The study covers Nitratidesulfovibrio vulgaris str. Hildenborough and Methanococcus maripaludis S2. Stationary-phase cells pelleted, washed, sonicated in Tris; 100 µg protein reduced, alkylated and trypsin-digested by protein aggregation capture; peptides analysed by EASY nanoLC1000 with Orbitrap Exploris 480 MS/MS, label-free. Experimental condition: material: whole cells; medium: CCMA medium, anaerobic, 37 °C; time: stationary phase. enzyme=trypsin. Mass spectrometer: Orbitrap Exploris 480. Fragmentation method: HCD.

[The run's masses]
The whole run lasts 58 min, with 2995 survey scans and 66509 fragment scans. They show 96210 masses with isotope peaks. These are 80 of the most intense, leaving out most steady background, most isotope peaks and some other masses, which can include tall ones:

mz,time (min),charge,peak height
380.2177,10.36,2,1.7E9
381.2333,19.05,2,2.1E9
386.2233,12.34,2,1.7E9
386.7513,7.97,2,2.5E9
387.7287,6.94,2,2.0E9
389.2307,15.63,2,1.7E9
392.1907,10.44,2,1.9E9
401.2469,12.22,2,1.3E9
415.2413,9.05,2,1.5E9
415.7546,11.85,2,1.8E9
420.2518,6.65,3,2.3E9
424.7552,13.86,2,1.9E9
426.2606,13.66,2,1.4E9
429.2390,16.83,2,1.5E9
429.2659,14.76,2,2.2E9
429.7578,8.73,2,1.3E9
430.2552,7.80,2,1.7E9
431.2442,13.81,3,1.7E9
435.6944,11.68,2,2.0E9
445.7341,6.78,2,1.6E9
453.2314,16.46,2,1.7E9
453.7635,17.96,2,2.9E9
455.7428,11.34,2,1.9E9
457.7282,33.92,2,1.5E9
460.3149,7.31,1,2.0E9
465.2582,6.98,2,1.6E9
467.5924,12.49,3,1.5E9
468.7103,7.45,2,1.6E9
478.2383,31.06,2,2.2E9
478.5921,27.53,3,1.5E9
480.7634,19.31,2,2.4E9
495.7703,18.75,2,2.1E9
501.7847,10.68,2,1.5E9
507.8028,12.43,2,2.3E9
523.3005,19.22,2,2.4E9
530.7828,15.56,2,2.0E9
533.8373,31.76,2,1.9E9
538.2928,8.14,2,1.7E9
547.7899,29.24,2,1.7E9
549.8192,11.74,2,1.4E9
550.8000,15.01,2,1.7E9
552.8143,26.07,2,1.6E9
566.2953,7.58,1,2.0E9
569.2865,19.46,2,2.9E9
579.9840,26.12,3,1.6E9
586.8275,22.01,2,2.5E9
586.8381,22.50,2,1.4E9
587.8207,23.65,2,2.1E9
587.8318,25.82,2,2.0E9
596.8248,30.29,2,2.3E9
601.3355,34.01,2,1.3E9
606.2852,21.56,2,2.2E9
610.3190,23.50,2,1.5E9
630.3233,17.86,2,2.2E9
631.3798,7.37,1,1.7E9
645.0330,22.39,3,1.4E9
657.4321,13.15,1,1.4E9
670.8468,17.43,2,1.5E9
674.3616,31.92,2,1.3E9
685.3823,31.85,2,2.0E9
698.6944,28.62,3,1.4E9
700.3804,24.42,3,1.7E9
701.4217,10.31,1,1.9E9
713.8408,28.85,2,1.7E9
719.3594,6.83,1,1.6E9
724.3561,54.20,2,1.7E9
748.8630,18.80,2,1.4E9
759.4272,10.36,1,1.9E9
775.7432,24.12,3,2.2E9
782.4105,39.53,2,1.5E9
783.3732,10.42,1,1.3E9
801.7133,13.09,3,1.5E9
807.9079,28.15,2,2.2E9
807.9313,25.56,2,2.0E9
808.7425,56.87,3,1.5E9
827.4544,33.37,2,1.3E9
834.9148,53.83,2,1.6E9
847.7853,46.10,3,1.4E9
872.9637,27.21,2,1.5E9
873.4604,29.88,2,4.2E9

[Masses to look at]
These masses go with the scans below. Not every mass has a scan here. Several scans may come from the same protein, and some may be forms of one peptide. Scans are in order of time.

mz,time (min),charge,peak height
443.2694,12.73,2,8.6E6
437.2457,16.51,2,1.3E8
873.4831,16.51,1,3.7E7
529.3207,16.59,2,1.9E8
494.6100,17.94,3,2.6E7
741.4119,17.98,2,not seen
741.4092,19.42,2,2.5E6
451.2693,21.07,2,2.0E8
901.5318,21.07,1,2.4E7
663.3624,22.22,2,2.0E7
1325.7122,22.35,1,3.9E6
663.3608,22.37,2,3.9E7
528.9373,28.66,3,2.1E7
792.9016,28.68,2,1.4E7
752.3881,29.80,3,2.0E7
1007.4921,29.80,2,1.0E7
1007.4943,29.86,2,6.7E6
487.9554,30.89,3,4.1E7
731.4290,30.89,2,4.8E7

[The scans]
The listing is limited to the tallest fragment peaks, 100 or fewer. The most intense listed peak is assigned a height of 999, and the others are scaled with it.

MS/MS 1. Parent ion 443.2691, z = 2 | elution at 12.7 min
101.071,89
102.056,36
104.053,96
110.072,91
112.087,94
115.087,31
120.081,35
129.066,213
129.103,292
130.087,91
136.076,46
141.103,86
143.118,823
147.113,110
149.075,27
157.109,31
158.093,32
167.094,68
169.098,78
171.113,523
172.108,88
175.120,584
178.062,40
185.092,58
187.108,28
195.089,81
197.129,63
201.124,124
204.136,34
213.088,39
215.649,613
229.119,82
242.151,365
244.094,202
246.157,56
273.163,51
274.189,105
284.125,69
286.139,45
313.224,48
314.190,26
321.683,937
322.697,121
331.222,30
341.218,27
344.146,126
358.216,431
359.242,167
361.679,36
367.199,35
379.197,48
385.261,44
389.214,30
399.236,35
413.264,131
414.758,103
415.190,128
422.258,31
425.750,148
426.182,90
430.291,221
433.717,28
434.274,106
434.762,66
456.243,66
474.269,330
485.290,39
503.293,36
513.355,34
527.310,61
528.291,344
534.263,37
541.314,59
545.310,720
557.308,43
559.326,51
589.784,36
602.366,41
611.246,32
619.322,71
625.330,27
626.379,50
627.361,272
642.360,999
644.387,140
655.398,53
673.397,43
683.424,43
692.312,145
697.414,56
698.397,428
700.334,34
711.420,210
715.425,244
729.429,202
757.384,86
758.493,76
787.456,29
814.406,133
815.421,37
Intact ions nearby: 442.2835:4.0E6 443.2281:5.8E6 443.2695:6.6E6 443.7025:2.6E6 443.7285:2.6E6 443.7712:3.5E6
Marked peaks: 175.120 -> y(1); 331.222 -> y(2); 430.291 -> y(3); 273.163 -> y(4)++; 644.387 -> y(5); 322.697 -> y(5)++; 715.425 -> y(6); 358.216 -> y(6)++; 414.758 -> y(7)++; 171.113 -> b(2); 242.151 -> b(3); 341.218 -> b(4); 456.243 -> b(5); 711.420 -> b(7); 157.109 -> y(1)-H2O; 158.093 -> y(1)-NH3; 413.264 -> y(3)-NH3; 527.310 -> y(4)-H2O; 528.291 -> y(4)-NH3; 626.379 -> y(5)-H2O; 627.361 -> y(5)-NH3; 697.414 -> y(6)-H2O; 698.397 -> y(6)-NH3; 143.118 -> a(2); 313.224 -> a(4); 683.424 -> a(7); 286.139 -> internal AVD; 112.087 -> immonium R-NH3
Top candidate: GLAVDVRR
Confidence: 0.99
Source protein: Carbon monoxide-induced hydrogenase CooH, putative (DVU_2291, Q729Q8, Nitratidesulfovibrio vulgaris)

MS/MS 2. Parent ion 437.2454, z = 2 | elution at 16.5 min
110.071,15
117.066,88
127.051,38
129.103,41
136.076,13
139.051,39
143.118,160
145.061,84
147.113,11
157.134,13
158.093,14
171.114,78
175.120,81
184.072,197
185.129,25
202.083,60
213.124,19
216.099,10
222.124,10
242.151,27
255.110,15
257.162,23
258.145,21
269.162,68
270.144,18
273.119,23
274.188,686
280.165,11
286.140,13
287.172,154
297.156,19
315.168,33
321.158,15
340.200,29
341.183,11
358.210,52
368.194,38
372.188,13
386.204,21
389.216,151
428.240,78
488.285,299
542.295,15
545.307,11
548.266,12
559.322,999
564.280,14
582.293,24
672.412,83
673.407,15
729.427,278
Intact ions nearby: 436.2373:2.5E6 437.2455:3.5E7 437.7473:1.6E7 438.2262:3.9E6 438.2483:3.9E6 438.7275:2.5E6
Marked peaks: 175.120 -> y(1); 274.188 -> y(2); 389.216 -> y(3); 488.285 -> y(4); 559.322 -> y(5); 280.165 -> y(5)++; 672.412 -> y(6); 729.427 -> y(7); 145.061 -> b(2); 202.083 -> b(3); 315.168 -> b(4); 386.204 -> b(5); 158.093 -> y(1)-NH3; 257.162 -> y(2)-NH3; 372.188 -> y(3)-NH3; 542.295 -> y(5)-NH3; 127.051 -> b(2)-H2O; 184.072 -> b(3)-H2O; 297.156 -> b(4)-H2O; 368.194 -> b(5)-H2O; 582.293 -> b(7)-H2O; 117.066 -> a(2); 287.172 -> a(4); 358.210 -> a(5); 428.240 -> precursor-H2O++; 143.118 -> internal GL-CO; 157.134 -> internal LA-CO; 171.114 -> internal GL; 185.129 -> internal LA; 242.151 -> internal GLA; 258.145 -> internal SGL; 286.140 -> internal AVD
Top candidate: GSGLAVDVR
Confidence: 0.99
Source protein: Carbon monoxide-induced hydrogenase CooH, putative (DVU_2291, Q729Q8, Nitratidesulfovibrio vulgaris)

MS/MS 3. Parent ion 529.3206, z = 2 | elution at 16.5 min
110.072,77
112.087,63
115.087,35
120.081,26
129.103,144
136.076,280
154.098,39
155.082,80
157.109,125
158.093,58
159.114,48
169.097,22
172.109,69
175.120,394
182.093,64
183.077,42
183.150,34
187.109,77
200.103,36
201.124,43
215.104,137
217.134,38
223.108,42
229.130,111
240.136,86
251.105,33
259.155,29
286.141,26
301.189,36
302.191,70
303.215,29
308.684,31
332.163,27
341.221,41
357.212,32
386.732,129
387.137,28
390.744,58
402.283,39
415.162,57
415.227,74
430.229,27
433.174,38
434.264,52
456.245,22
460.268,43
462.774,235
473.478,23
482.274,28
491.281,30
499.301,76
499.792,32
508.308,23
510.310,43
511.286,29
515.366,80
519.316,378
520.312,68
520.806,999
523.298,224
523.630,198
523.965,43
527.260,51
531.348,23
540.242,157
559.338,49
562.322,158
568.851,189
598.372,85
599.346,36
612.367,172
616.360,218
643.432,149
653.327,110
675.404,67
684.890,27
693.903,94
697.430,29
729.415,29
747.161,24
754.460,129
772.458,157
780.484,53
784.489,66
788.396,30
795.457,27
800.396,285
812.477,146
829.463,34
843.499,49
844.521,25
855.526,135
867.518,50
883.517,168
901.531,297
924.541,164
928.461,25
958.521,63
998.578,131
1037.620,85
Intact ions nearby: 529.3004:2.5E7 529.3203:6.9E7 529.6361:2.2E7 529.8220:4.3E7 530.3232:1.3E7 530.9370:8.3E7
Marked peaks: 175.120 -> y(1); 499.301 -> y(5); 598.372 -> y(6); 754.460 -> y(8); 901.531 -> y(9); 460.268 -> b(4); 559.338 -> b(5); 616.360 -> b(6); 308.684 -> b(6)++; 357.212 -> b(7)++; 812.477 -> b(8); 883.517 -> b(9); 157.109 -> y(1)-H2O; 158.093 -> y(1)-NH3; 229.130 -> y(2)-NH3; 482.274 -> y(5)-NH3; 795.457 -> b(8)-NH3; 784.489 -> a(8); 855.526 -> a(9); 520.312 -> precursor-H2O++; 520.806 -> precursor-NH3++; 112.087 -> immonium R-NH3; 120.081 -> immonium F
Top candidate: RFGVVGPVAR
Confidence: 0.99
Source protein: Carbon monoxide-induced hydrogenase CooH, putative (DVU_2291, Q729Q8, Nitratidesulfovibrio vulgaris)
Apparently also in the isolation window: QAYSVLGSHQLVKR (3+, m/z 529.30): 200.103 -> b(2); 303.215 -> y(2); 402.283 -> y(3); 515.366 -> y(4); 643.432 -> y(5); 780.484 -> y(6); 867.518 -> y(7); 924.541 -> y(8); 1037.620 -> y(9)

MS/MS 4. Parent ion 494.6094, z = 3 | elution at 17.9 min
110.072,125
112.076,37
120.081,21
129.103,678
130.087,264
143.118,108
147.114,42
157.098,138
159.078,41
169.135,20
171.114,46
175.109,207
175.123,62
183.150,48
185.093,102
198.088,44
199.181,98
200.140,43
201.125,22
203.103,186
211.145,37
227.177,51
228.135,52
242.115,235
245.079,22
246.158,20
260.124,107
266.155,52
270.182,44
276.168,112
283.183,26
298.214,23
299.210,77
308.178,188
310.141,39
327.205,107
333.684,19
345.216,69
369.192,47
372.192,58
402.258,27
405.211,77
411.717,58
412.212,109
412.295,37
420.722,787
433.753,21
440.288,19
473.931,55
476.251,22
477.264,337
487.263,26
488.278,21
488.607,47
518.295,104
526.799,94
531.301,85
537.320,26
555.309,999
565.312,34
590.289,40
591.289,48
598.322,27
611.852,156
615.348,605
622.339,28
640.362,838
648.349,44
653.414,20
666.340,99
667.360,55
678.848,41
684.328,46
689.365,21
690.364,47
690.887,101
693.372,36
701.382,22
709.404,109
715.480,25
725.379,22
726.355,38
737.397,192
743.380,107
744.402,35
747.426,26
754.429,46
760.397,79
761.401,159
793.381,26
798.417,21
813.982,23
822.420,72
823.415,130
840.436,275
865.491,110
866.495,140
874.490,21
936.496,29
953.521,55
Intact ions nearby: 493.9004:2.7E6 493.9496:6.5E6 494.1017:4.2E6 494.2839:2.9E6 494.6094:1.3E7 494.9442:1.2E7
Marked peaks: 402.258 -> y(3); 531.301 -> y(4); 266.155 -> y(4)++; 743.380 -> y(6); 372.192 -> y(6)++; 840.436 -> y(7); 420.722 -> y(7)++; 953.521 -> y(8); 477.264 -> y(8)++; 526.799 -> y(9)++; 555.309 -> y(10)++; 611.852 -> y(11)++; 640.362 -> y(12)++; 690.887 -> y(13)++; 203.103 -> b(2); 260.124 -> b(3); 726.355 -> y(6)-NH3; 822.420 -> y(7)-H2O; 823.415 -> y(7)-NH3; 411.717 -> y(7)-H2O++; 936.496 -> y(8)-NH3; 185.093 -> b(2)-H2O; 242.115 -> b(3)-H2O; 175.109 -> a(2); 488.607 -> precursor-H2O+++; 129.103 -> internal GV-CO; 143.118 -> internal GI-CO; 157.098 -> internal GV; 159.078 -> internal TG; 171.114 -> internal GI; 183.150 -> internal LP-CO; 211.145 -> internal LP; 228.135 -> internal GIG; 245.079 -> internal DE; 270.182 -> internal IGV; 310.141 -> internal PPD; 327.205 -> internal GIGV
Top candidate: TTGIGVLPPDEARR
Confidence: 0.99
Source protein: Carbon monoxide-induced hydrogenase CooH, putative (DVU_2291, Q729Q8, Nitratidesulfovibrio vulgaris)
Apparently also in the isolation window: LLAVDAAASR (2+, m/z 493.79): 227.177 -> b(2); 298.214 -> b(3); 590.289 -> y(6); 689.365 -> y(7); 760.397 -> y(8)

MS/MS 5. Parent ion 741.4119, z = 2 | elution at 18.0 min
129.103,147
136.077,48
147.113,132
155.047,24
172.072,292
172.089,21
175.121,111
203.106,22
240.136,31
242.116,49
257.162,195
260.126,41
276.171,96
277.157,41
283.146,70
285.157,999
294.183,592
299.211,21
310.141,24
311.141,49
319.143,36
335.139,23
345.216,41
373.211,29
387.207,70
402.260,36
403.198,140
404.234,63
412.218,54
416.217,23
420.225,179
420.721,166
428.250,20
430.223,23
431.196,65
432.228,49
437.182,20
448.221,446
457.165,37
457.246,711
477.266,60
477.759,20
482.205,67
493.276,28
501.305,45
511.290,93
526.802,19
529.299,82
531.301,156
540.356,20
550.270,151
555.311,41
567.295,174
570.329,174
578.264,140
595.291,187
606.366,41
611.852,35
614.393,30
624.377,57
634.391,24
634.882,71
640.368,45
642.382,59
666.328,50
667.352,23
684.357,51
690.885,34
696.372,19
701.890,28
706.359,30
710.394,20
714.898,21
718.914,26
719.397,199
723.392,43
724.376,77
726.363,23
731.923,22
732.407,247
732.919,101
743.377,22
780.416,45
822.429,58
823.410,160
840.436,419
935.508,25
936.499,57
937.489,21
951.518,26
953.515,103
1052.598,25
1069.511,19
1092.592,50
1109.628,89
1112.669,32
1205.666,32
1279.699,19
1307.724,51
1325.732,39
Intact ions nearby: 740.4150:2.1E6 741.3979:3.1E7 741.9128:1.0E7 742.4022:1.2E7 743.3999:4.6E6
The same neutral mass as scan 4, in a different charge state and at about the same time. The peaks in common include that scan's y(7)++, y(8), y(8)++, y(9)++, y(10)++, y(11)++, y(12)++ and y(13)++.
Marked peaks: 175.121 -> y(1); 402.260 -> y(3); 531.301 -> y(4); 743.377 -> y(6); 840.436 -> y(7); 420.721 -> y(7)++; 953.515 -> y(8); 477.266 -> y(8)++; 1052.598 -> y(9); 526.802 -> y(9)++; 1109.628 -> y(10); 555.311 -> y(10)++; 611.852 -> y(11)++; 1279.699 -> y(12); 640.368 -> y(12)++; 690.885 -> y(13)++; 203.106 -> b(2); 260.126 -> b(3); 373.211 -> b(4); 430.223 -> b(5); 529.299 -> b(6); 642.382 -> b(7); 951.518 -> b(10); 1307.724 -> b(13); 726.363 -> y(6)-NH3; 822.429 -> y(7)-H2O; 823.410 -> y(7)-NH3; 935.508 -> y(8)-H2O; 936.499 -> y(8)-NH3; 1092.592 -> y(10)-NH3; 1205.666 -> y(11)-NH3; 242.116 -> b(3)-H2O; 412.218 -> b(5)-H2O; 511.290 -> b(6)-H2O; 624.377 -> b(7)-H2O; 345.216 -> a(4); 501.305 -> a(6); 614.393 -> a(7); 732.407 -> precursor-H2O++; 310.141 -> internal PPD; 666.328 -> internal PPDEAR
Top candidate: TTGIGVLPPDEARR
Confidence: 0.99
Source protein: Carbon monoxide-induced hydrogenase CooH, putative (DVU_2291, Q729Q8, Nitratidesulfovibrio vulgaris)

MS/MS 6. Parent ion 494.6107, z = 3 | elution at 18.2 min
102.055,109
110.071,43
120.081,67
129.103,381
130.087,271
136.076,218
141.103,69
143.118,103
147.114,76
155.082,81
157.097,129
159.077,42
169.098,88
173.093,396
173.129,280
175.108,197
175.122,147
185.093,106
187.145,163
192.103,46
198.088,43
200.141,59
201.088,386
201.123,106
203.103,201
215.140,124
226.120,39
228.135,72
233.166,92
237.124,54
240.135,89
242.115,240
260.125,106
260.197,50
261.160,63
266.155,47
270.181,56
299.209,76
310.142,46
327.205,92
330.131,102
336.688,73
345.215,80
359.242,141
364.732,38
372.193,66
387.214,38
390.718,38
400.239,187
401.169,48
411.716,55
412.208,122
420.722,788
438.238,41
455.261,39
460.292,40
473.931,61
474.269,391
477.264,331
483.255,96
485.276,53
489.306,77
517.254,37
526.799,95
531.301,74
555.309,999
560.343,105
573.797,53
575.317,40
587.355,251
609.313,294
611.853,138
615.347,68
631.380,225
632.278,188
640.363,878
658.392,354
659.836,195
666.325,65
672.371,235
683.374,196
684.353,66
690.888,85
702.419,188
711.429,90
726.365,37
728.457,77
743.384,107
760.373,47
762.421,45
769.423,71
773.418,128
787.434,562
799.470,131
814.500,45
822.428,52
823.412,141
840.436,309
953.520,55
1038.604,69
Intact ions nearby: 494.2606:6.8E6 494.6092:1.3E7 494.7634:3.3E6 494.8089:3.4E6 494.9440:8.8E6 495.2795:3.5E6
Same neutral mass as scan 5, in a different charge state and at about the same time. Shared peaks include scan 5's y(7)++, y(8), y(8)++, y(9)++, y(10)++, y(11)++, y(12)++ and y(13)++.
Marked peaks: 175.122 -> y(1); 531.301 -> y(4); 266.155 -> y(4)++; 743.384 -> y(6); 372.193 -> y(6)++; 840.436 -> y(7); 420.722 -> y(7)++; 953.520 -> y(8); 477.264 -> y(8)++; 526.799 -> y(9)++; 555.309 -> y(10)++; 611.853 -> y(11)++; 640.363 -> y(12)++; 690.888 -> y(13)++; 203.103 -> b(2); 260.125 -> b(3); 822.428 -> y(7)-H2O; 823.412 -> y(7)-NH3; 411.716 -> y(7)-H2O++; 412.208 -> y(7)-NH3++; 185.093 -> b(2)-H2O; 242.115 -> b(3)-H2O; 175.108 -> a(2); 228.135 -> internal GIG; 270.181 -> internal IGV; 310.142 -> internal PPD; 327.205 -> internal GIGV; 666.325 -> internal PPDEAR; 102.055 -> immonium E
Top candidate: TTGIGVLPPDEARR
Confidence: 0.99
Source protein: Carbon monoxide-induced hydrogenase CooH, putative (DVU_2291, Q729Q8, Nitratidesulfovibrio vulgaris)
Apparently also in the isolation window: AEEAIDAIR (2+, m/z 494.26): 201.088 -> b(2); 330.131 -> b(3); 359.242 -> y(3); 401.169 -> b(4); 474.269 -> y(4); 587.355 -> y(5); 658.392 -> y(6); 787.434 -> y(7)

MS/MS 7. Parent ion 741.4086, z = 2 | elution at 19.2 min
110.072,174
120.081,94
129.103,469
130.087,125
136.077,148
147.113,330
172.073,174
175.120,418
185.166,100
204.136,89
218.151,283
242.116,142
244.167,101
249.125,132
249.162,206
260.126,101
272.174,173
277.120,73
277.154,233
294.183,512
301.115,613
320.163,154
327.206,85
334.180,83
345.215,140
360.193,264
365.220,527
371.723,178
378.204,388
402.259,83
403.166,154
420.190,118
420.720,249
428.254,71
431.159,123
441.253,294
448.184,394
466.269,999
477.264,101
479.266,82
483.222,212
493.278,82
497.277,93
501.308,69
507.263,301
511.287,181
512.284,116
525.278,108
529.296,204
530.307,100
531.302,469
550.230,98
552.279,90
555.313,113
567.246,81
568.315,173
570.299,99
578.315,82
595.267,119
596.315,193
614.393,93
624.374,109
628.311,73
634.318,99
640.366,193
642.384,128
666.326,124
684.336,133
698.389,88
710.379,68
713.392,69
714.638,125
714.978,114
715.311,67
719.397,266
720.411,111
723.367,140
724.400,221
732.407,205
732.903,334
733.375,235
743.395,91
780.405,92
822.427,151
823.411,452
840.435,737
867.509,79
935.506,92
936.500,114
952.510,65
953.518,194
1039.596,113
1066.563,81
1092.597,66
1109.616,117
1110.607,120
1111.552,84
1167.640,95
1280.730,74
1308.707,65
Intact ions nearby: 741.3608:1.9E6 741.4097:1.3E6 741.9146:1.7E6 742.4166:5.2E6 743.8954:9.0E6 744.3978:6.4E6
The same neutral mass as scan 4, in a different charge state. The peaks in common include scan 4's y(3), y(4), y(7), y(7)++, y(8), y(8)++, y(10)++ and y(12)++.
Marked peaks: 175.120 -> y(1); 402.259 -> y(3); 531.302 -> y(4); 840.435 -> y(7); 420.720 -> y(7)++; 953.518 -> y(8); 477.264 -> y(8)++; 1109.616 -> y(10); 555.313 -> y(10)++; 640.366 -> y(12)++; 260.126 -> b(3); 529.296 -> b(6); 642.384 -> b(7); 628.311 -> y(5)-H2O; 822.427 -> y(7)-H2O; 823.411 -> y(7)-NH3; 935.506 -> y(8)-H2O; 936.500 -> y(8)-NH3; 1092.597 -> y(10)-NH3; 242.116 -> b(3)-H2O; 511.287 -> b(6)-H2O; 624.374 -> b(7)-H2O; 501.308 -> a(6); 614.393 -> a(7); 732.407 -> precursor-H2O++; 732.903 -> precursor-NH3++; 327.206 -> internal GIGV; 666.326 -> internal PPDEAR
Top candidate: TTGIGVLPPDEARR
Confidence: 0.99
Source protein: Carbon monoxide-induced hydrogenase CooH, putative (DVU_2291, Q729Q8, Nitratidesulfovibrio vulgaris)

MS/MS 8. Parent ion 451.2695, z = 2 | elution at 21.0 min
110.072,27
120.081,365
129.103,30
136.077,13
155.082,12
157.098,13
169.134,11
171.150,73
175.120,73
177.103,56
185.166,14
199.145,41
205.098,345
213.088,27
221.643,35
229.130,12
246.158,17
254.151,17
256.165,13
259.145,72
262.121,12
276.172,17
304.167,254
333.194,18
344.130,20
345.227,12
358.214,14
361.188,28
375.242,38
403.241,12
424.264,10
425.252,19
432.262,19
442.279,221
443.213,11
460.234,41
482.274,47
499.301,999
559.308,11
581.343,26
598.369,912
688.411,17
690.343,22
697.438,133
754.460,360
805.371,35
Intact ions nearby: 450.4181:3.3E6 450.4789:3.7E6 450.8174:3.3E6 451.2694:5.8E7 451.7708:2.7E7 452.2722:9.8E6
Relative to scan 3, this peptide measures about 156.10 Da lighter. The peaks in common include scan 3's y(1), y(5), y(6) and y(8). Moved by the same mass: that scan's b(4) to 304.167 (b(3) here).
Marked peaks: 175.120 -> y(1); 246.158 -> y(2); 345.227 -> y(3); 442.279 -> y(4); 221.643 -> y(4)++; 499.301 -> y(5); 598.369 -> y(6); 697.438 -> y(7); 754.460 -> y(8); 205.098 -> b(2); 304.167 -> b(3); 229.130 -> y(2)-NH3; 425.252 -> y(4)-NH3; 482.274 -> y(5)-NH3; 581.343 -> y(6)-NH3; 177.103 -> a(2); 276.172 -> a(3); 129.103 -> internal GV-CO; 155.082 -> internal GP; 157.098 -> internal GV; 171.150 -> internal VV-CO; 199.145 -> internal VV; 254.151 -> internal VGP; 256.165 -> internal GVV; 120.081 -> immonium F
Top candidate: FGVVGPVAR
Confidence: 0.99
Source protein: Carbon monoxide-induced hydrogenase CooH, putative (DVU_2291, Q729Q8, Nitratidesulfovibrio vulgaris)

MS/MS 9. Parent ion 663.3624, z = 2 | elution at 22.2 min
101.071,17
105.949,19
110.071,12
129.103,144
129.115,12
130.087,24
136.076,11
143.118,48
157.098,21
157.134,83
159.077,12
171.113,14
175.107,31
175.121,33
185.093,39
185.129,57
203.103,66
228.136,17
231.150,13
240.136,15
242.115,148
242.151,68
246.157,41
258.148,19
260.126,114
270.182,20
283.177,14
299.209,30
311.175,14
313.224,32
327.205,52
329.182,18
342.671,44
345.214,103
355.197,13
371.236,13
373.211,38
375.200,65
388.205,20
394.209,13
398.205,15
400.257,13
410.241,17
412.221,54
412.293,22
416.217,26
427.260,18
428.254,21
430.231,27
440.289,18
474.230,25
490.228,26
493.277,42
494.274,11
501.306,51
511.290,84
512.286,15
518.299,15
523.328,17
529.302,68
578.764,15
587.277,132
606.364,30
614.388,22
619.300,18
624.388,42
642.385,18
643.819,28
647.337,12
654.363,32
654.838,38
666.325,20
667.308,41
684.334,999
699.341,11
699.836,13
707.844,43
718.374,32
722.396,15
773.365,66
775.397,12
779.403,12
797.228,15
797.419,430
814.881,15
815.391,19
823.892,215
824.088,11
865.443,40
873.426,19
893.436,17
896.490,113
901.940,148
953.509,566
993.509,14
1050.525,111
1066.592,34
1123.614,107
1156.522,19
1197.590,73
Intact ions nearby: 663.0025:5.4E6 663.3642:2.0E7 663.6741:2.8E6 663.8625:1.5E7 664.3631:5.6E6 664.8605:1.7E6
Against scan 7, the neutral mass is about 156.09 Da lighter. Shared peaks include that scan's b(3), b(6), b(7) and y(1). Moved by the same mass, divided by the ion's charge: that scan's y(4) to 375.200 (y(3) here), y(7) to 684.334 (y(6) here), y(7)++ to 342.671 (y(6)++ here), y(8) to 797.419 (y(7) here), y(10) to 953.509 (y(9) here).
Marked peaks: 175.121 -> y(1); 246.157 -> y(2); 375.200 -> y(3); 490.228 -> y(4); 587.277 -> y(5); 684.334 -> y(6); 342.671 -> y(6)++; 797.419 -> y(7); 896.490 -> y(8); 953.509 -> y(9); 1066.592 -> y(10); 1123.614 -> y(11); 203.103 -> b(2); 260.126 -> b(3); 373.211 -> b(4); 430.231 -> b(5); 529.302 -> b(6); 642.385 -> b(7); 666.325 -> y(6)-H2O; 667.308 -> y(6)-NH3; 779.403 -> y(7)-H2O; 185.093 -> b(2)-H2O; 242.115 -> b(3)-H2O; 355.197 -> b(4)-H2O; 412.221 -> b(5)-H2O; 511.290 -> b(6)-H2O; 175.107 -> a(2); 345.214 -> a(4); 501.306 -> a(6); 614.388 -> a(7); 129.103 -> internal GV-CO; 143.118 -> internal GI-CO; 157.098 -> internal GV; 159.077 -> internal TG; 171.113 -> internal GI; 228.136 -> internal GIG; 270.182 -> internal IGV; 327.205 -> internal GIGV; 329.182 -> internal TGIG; 129.115 -> immonium R
Top candidate: TTGIGVLPPDEAR
Confidence: 0.99
Source protein: Carbon monoxide-induced hydrogenase CooH, putative (DVU_2291, Q729Q8, Nitratidesulfovibrio vulgaris)

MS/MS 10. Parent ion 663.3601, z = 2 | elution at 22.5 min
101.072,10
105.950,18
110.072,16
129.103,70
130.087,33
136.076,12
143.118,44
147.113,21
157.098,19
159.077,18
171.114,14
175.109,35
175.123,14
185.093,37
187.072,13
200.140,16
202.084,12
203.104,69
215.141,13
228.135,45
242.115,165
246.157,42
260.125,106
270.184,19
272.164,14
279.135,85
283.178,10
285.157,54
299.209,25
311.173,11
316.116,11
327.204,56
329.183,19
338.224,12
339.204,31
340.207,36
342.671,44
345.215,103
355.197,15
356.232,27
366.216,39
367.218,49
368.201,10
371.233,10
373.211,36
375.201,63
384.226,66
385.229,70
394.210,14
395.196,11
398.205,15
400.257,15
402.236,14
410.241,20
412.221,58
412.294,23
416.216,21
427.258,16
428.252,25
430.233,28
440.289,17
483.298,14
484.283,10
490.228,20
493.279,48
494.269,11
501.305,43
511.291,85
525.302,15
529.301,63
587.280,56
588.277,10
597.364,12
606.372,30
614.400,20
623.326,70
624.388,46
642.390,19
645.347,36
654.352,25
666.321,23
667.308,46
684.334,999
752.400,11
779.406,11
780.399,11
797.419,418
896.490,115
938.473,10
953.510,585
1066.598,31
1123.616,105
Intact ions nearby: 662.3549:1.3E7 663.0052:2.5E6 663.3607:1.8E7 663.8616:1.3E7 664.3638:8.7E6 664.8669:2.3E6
The same precursor as scan 9 and at about the same time. Recurring here: scan 9's y(5), y(6), y(6)++, y(7), y(8), y(9), y(10) and y(11).
Marked peaks: 246.157 -> y(2); 375.201 -> y(3); 490.228 -> y(4); 587.280 -> y(5); 684.334 -> y(6); 342.671 -> y(6)++; 797.419 -> y(7); 896.490 -> y(8); 953.510 -> y(9); 1066.598 -> y(10); 1123.616 -> y(11); 203.104 -> b(2); 260.125 -> b(3); 373.211 -> b(4); 430.233 -> b(5); 529.301 -> b(6); 642.390 -> b(7); 666.321 -> y(6)-H2O; 667.308 -> y(6)-NH3; 779.406 -> y(7)-H2O; 780.399 -> y(7)-NH3; 185.093 -> b(2)-H2O; 242.115 -> b(3)-H2O; 355.197 -> b(4)-H2O; 412.221 -> b(5)-H2O; 511.291 -> b(6)-H2O; 175.109 -> a(2); 345.215 -> a(4); 402.236 -> a(5); 501.305 -> a(6); 654.352 -> precursor-H2O++; 129.103 -> internal GV-CO; 143.118 -> internal GI-CO; 157.098 -> internal GV; 159.077 -> internal TG; 171.114 -> internal GI; 228.135 -> internal GIG; 270.184 -> internal IGV; 272.164 -> internal TGI; 316.116 -> internal DEA; 327.204 -> internal GIGV; 329.183 -> internal TGIG
Top candidate: TTGIGVLPPDEAR
Confidence: 0.99
Source protein: Carbon monoxide-induced hydrogenase CooH, putative (DVU_2291, Q729Q8, Nitratidesulfovibrio vulgaris)

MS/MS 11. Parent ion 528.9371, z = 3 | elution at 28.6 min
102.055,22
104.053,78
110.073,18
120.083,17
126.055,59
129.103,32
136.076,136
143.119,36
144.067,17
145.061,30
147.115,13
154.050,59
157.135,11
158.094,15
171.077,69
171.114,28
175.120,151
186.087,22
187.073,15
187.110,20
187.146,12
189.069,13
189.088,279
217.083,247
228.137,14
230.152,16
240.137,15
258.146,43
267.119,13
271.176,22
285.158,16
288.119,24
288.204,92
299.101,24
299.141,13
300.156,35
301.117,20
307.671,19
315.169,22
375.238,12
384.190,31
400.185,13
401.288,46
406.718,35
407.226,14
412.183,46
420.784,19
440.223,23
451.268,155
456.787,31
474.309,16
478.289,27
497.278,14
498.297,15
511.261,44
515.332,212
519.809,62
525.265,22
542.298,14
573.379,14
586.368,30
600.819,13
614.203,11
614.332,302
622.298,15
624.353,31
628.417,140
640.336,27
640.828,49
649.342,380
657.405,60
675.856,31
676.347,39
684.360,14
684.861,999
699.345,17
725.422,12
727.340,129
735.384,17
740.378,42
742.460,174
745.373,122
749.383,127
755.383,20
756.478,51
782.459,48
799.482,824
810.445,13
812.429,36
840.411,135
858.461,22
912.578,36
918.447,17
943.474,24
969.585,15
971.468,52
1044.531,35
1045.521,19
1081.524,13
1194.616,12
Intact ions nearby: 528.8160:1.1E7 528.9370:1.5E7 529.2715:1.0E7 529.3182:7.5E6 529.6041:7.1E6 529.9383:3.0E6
Marked peaks: 175.120 -> y(1); 288.204 -> y(2); 451.268 -> y(3); 614.332 -> y(4); 307.671 -> y(4)++; 745.373 -> y(5); 858.461 -> y(6); 1044.531 -> y(8); 600.819 -> y(9)++; 649.342 -> y(10)++; 684.861 -> y(11)++; 749.383 -> y(12)++; 217.083 -> b(2); 288.119 -> b(3); 727.340 -> b(7); 971.468 -> b(9); 158.094 -> y(1)-NH3; 271.176 -> y(2)-NH3; 640.336 -> y(10)-H2O++; 640.828 -> y(10)-NH3++; 675.856 -> y(11)-H2O++; 676.347 -> y(11)-NH3++; 740.378 -> y(12)-H2O++; 189.088 -> a(2); 699.345 -> a(7); 943.474 -> a(9); 440.223 -> internal YYL; 102.055 -> immonium E; 104.053 -> immonium M; 136.076 -> immonium Y
Top candidate: SEAPRGELMYYLR
Confidence: 0.99
Source protein: Carbon monoxide-induced hydrogenase CooH, putative (DVU_2291, Q729Q8, Nitratidesulfovibrio vulgaris)
Apparently also in the isolation window: DAIVAGIGLAR (2+, m/z 528.32): 187.073 -> b(2); 300.156 -> b(3); 586.368 -> y(6); 657.405 -> y(7); 756.478 -> y(8)

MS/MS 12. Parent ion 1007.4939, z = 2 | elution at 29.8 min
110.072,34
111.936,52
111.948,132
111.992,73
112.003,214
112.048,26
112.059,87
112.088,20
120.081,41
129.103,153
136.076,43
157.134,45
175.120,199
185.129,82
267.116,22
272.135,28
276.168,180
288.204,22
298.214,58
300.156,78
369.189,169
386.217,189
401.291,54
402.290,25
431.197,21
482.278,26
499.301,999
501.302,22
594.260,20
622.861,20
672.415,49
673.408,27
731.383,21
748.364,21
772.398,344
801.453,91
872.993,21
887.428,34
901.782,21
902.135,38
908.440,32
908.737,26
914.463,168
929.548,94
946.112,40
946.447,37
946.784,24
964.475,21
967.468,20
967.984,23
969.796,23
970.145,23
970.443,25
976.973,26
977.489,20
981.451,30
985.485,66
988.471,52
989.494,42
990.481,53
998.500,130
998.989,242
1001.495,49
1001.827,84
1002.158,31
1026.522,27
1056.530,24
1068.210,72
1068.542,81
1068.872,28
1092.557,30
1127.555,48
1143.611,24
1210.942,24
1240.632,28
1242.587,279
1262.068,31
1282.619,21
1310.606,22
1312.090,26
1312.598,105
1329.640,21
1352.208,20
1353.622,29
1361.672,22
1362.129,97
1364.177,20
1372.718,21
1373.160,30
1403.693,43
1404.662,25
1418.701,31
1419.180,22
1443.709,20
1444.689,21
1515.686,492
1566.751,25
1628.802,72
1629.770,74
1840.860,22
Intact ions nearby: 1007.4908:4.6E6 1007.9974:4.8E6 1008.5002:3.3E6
Marked peaks: 175.120 -> y(1); 386.217 -> y(3); 499.301 -> y(4); 772.398 -> y(7); 887.428 -> y(8); 988.471 -> y(9); 914.463 -> y(15)++; 300.156 -> b(3); 431.197 -> b(4); 594.260 -> b(5); 1026.522 -> b(8); 1127.555 -> b(9); 1242.587 -> b(10); 1515.686 -> b(13); 272.135 -> y(2)-NH3; 369.189 -> y(3)-NH3; 482.278 -> y(4)-NH3; 1240.632 -> y(11)-NH3; 1403.693 -> y(12)-NH3; 1566.751 -> y(13)-NH3; 998.989 -> precursor-NH3++; 112.088 -> immonium R-NH3; 136.076 -> immonium Y
Top candidate: GELMYYLRTDGTDIPNR
Confidence: 0.99
Source protein: Carbon monoxide-induced hydrogenase CooH, putative (DVU_2291, Q729Q8, Nitratidesulfovibrio vulgaris)

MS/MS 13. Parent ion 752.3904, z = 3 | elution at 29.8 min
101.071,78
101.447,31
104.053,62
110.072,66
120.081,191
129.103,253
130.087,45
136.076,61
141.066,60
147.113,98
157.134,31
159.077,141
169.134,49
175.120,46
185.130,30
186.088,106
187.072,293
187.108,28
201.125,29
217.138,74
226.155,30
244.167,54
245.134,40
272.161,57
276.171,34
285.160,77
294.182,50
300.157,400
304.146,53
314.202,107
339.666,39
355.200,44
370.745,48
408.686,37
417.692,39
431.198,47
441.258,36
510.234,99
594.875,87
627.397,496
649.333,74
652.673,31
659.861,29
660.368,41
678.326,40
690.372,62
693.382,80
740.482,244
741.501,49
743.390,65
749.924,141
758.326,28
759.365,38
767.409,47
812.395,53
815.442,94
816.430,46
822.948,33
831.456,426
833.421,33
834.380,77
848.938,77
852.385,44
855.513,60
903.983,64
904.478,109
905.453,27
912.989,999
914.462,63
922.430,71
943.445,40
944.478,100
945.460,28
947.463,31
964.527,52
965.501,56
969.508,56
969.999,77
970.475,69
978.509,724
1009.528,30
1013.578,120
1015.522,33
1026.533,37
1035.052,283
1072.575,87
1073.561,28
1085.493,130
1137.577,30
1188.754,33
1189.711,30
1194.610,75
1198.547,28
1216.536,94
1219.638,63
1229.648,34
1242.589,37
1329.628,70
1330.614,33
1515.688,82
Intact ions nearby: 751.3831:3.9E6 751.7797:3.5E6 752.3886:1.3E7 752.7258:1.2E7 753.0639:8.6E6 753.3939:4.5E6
Against scan 12, the neutral mass is about 241.18 Da heavier. Recurring here: scan 12's b(3), b(4), b(10) and b(13). Shifted by that mass, divided by the ion's charge: that scan's y(3) to 627.397 (y(5) here), y(4) to 740.482 (y(6) here), y(7) to 1013.578 (y(9) here), y(9) to 1229.648 (y(11) here), y(15)++ to 1035.052 (y(17)++ here).
Marked peaks: 147.113 -> y(1); 627.397 -> y(5); 314.202 -> y(5)++; 740.482 -> y(6); 370.745 -> y(6)++; 855.513 -> y(7); 1013.578 -> y(9); 1229.648 -> y(11); 693.382 -> y(12)++; 749.924 -> y(13)++; 831.456 -> y(14)++; 912.989 -> y(15)++; 978.509 -> y(16)++; 652.673 -> y(16)+++; 1035.052 -> y(17)++; 690.372 -> y(17)+++; 187.072 -> b(2); 300.157 -> b(3); 431.198 -> b(4); 1242.589 -> b(10); 1515.688 -> b(13); 129.103 -> y(1)-H2O; 130.087 -> y(1)-NH3; 822.948 -> y(14)-NH3++; 903.983 -> y(15)-H2O++; 904.478 -> y(15)-NH3++; 969.508 -> y(16)-H2O++; 969.999 -> y(16)-NH3++; 1026.533 -> y(17)-NH3++; 159.077 -> a(2); 272.161 -> a(3); 217.138 -> internal LM-CO; 245.134 -> internal LM; 104.053 -> immonium M; 136.076 -> immonium Y
Top candidate: GELMYYLRTDGTDIPNRLK
Confidence: 0.99
Source protein: Carbon monoxide-induced hydrogenase CooH, putative (DVU_2291, Q729Q8, Nitratidesulfovibrio vulgaris)

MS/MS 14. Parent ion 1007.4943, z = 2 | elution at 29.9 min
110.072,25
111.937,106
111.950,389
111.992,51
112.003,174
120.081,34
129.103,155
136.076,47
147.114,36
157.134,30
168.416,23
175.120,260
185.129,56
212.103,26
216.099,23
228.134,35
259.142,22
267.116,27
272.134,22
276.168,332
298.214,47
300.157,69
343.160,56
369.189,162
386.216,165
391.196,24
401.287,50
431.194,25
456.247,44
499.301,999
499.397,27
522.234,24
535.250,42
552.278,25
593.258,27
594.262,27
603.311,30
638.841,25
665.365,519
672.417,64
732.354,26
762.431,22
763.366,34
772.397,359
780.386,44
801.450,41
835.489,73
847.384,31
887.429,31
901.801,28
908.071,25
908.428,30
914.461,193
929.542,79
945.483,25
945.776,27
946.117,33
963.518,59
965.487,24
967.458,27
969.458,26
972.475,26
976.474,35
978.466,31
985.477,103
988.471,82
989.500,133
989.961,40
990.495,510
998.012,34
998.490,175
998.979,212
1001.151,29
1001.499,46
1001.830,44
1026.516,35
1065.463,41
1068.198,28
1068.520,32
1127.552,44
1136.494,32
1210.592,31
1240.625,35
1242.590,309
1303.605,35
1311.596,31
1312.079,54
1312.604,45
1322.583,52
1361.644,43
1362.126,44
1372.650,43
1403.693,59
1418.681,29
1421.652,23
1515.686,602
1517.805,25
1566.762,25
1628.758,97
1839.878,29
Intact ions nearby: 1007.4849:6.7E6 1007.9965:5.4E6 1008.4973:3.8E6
Same precursor as scan 12 and at about the same time. Recurring here: that scan's b(13), y(1), y(3), y(4), y(7), y(8), y(9) and y(15)++.
Marked peaks: 175.120 -> y(1); 386.216 -> y(3); 499.301 -> y(4); 772.397 -> y(7); 887.429 -> y(8); 988.471 -> y(9); 914.461 -> y(15)++; 300.157 -> b(3); 431.194 -> b(4); 594.262 -> b(5); 1026.516 -> b(8); 1127.552 -> b(9); 1242.590 -> b(10); 1515.686 -> b(13); 1628.758 -> b(14); 1839.878 -> b(16); 272.134 -> y(2)-NH3; 369.189 -> y(3)-NH3; 1240.625 -> y(11)-NH3; 1403.693 -> y(12)-NH3; 1566.762 -> y(13)-NH3; 998.490 -> precursor-H2O++; 998.979 -> precursor-NH3++; 212.103 -> internal PN; 136.076 -> immonium Y
Top candidate: GELMYYLRTDGTDIPNR
Confidence: 0.99
Source protein: Carbon monoxide-induced hydrogenase CooH, putative (DVU_2291, Q729Q8, Nitratidesulfovibrio vulgaris)

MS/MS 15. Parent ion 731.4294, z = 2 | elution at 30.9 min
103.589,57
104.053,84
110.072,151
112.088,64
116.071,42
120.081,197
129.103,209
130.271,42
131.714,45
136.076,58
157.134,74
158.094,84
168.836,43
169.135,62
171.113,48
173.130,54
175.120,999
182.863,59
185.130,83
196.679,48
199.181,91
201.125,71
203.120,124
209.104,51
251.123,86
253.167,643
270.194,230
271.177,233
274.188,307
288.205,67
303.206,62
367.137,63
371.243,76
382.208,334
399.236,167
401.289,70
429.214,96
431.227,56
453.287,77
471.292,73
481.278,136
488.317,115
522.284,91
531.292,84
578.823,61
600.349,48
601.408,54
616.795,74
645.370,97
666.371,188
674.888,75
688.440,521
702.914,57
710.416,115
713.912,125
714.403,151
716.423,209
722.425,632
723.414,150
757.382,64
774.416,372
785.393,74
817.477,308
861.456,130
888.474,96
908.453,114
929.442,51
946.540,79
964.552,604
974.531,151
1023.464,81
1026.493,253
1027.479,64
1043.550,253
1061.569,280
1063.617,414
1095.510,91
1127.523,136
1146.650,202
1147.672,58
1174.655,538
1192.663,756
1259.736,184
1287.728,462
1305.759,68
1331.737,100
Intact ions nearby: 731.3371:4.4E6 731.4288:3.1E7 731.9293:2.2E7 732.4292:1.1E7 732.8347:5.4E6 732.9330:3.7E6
Marked peaks: 175.120 -> y(1); 288.205 -> y(2); 401.289 -> y(3); 488.317 -> y(4); 601.408 -> y(5); 688.440 -> y(6); 817.477 -> y(7); 964.552 -> y(8); 1063.617 -> y(9); 1192.663 -> y(10); 674.888 -> y(11)++; 270.194 -> b(2); 399.236 -> b(3); 645.370 -> b(5); 774.416 -> b(6); 861.456 -> b(7); 431.227 -> b(7)++; 974.531 -> b(8); 1061.569 -> b(9); 531.292 -> b(9)++; 1174.655 -> b(10); 1287.728 -> b(11); 158.094 -> y(1)-NH3; 271.177 -> y(2)-NH3; 471.292 -> y(4)-NH3; 946.540 -> y(8)-H2O; 1331.737 -> y(11)-NH3; 666.371 -> y(11)-NH3++; 253.167 -> b(2)-NH3; 382.208 -> b(3)-NH3; 481.278 -> b(4)-NH3; 757.382 -> b(6)-NH3; 1043.550 -> b(9)-H2O; 522.284 -> b(9)-H2O++; 578.823 -> b(10)-H2O++; 371.243 -> a(3); 1259.736 -> a(11); 722.425 -> precursor-H2O++; 173.130 -> internal SI-CO; 201.125 -> internal SI; 112.088 -> immonium R-NH3; 120.081 -> immonium F
Top candidate: LREVFESISIIR
Confidence: 0.99
Source protein: Carbon monoxide-induced hydrogenase CooH, putative (DVU_2291, Q729Q8, Nitratidesulfovibrio vulgaris)

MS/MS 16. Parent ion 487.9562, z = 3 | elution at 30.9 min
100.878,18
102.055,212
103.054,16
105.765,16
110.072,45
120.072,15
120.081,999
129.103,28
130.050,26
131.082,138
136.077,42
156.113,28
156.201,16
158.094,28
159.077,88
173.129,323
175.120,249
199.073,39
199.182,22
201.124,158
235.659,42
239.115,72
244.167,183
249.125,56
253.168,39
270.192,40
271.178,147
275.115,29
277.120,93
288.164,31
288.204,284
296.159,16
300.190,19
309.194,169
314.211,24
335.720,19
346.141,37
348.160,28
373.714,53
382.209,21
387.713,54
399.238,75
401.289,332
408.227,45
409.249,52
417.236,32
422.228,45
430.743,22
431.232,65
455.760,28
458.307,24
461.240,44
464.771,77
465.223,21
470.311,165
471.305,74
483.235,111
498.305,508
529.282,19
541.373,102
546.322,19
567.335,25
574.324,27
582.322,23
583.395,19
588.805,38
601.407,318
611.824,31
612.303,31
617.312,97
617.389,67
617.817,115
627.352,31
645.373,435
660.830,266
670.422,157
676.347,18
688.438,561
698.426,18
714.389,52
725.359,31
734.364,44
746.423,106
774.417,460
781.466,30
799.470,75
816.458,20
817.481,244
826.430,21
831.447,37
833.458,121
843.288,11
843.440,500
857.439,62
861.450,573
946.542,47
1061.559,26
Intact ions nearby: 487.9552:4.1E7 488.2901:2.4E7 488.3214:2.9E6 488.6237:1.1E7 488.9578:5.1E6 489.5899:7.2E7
Same neutral mass as scan 15, in a different charge state and at about the same time. Shared peaks include that scan's b(7)++, b(9), y(1), y(2), y(3), y(5), y(6) and y(7).
Marked peaks: 175.120 -> y(1); 288.204 -> y(2); 401.289 -> y(3); 601.407 -> y(5); 688.438 -> y(6); 817.481 -> y(7); 409.249 -> y(7)++; 270.192 -> b(2); 399.238 -> b(3); 498.305 -> b(4); 645.373 -> b(5); 774.417 -> b(6); 387.713 -> b(6)++; 861.450 -> b(7); 431.232 -> b(7)++; 1061.559 -> b(9); 158.094 -> y(1)-NH3; 271.178 -> y(2)-NH3; 470.311 -> y(4)-H2O; 235.659 -> y(4)-H2O++; 583.395 -> y(5)-H2O; 670.422 -> y(6)-H2O; 335.720 -> y(6)-H2O++; 799.470 -> y(7)-H2O; 946.542 -> y(8)-H2O; 253.168 -> b(2)-NH3; 382.209 -> b(3)-NH3; 843.440 -> b(7)-H2O; 746.423 -> a(6); 833.458 -> a(7); 173.129 -> internal SI-CO; 201.124 -> internal SI; 249.125 -> internal FE-CO; 277.120 -> internal FE; 314.211 -> internal ISI; 102.055 -> immonium E; 120.081 -> immonium F
Top candidate: LREVFESISIIR
Confidence: 0.99
Source protein: Carbon monoxide-induced hydrogenase CooH, putative (DVU_2291, Q729Q8, Nitratidesulfovibrio vulgaris)

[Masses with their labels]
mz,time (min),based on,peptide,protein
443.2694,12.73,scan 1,GLAVDVRR,"Carbon monoxide-induced hydrogenase CooH, putative (Q729Q8)"
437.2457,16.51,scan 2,GSGLAVDVR,"Carbon monoxide-induced hydrogenase CooH, putative (Q729Q8)"
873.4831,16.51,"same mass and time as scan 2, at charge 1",GSGLAVDVR,"Carbon monoxide-induced hydrogenase CooH, putative (Q729Q8)"
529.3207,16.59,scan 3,RFGVVGPVAR,"Carbon monoxide-induced hydrogenase CooH, putative (Q729Q8)"
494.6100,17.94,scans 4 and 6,TTGIGVLPPDEARR,"Carbon monoxide-induced hydrogenase CooH, putative (Q729Q8)"
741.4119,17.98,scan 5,TTGIGVLPPDEARR,"Carbon monoxide-induced hydrogenase CooH, putative (Q729Q8)"
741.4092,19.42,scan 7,TTGIGVLPPDEARR,"Carbon monoxide-induced hydrogenase CooH, putative (Q729Q8)"
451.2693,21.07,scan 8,FGVVGPVAR,"Carbon monoxide-induced hydrogenase CooH, putative (Q729Q8)"
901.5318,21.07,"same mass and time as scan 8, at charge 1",FGVVGPVAR,"Carbon monoxide-induced hydrogenase CooH, putative (Q729Q8)"
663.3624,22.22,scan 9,TTGIGVLPPDEAR,"Carbon monoxide-induced hydrogenase CooH, putative (Q729Q8)"
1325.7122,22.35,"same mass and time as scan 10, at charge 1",TTGIGVLPPDEAR,"Carbon monoxide-induced hydrogenase CooH, putative (Q729Q8)"
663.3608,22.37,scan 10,TTGIGVLPPDEAR,"Carbon monoxide-induced hydrogenase CooH, putative (Q729Q8)"
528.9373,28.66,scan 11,SEAPRGELMYYLR,"Carbon monoxide-induced hydrogenase CooH, putative (Q729Q8)"
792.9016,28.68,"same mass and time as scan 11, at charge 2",SEAPRGELMYYLR,"Carbon monoxide-induced hydrogenase CooH, putative (Q729Q8)"
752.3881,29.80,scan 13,GELMYYLRTDGTDIPNRLK,"Carbon monoxide-induced hydrogenase CooH, putative (Q729Q8)"
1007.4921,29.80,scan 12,GELMYYLRTDGTDIPNR,"Carbon monoxide-induced hydrogenase CooH, putative (Q729Q8)"
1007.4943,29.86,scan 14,GELMYYLRTDGTDIPNR,"Carbon monoxide-induced hydrogenase CooH, putative (Q729Q8)"
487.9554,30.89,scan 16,LREVFESISIIR,"Carbon monoxide-induced hydrogenase CooH, putative (Q729Q8)"
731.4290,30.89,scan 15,LREVFESISIIR,"Carbon monoxide-induced hydrogenase CooH, putative (Q729Q8)"

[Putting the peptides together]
- Scans 1, 2, 3, 4, 5, 6, 7, 8, 9, 10, 11, 12, 13, 14, 15 and 16: 10 peptides of Carbon monoxide-induced hydrogenase CooH, putative (DVU_2291, Q729Q8, Nitratidesulfovibrio vulgaris). These scans cover residues 203-235, 265-276 and 303-326 of its 366 residues.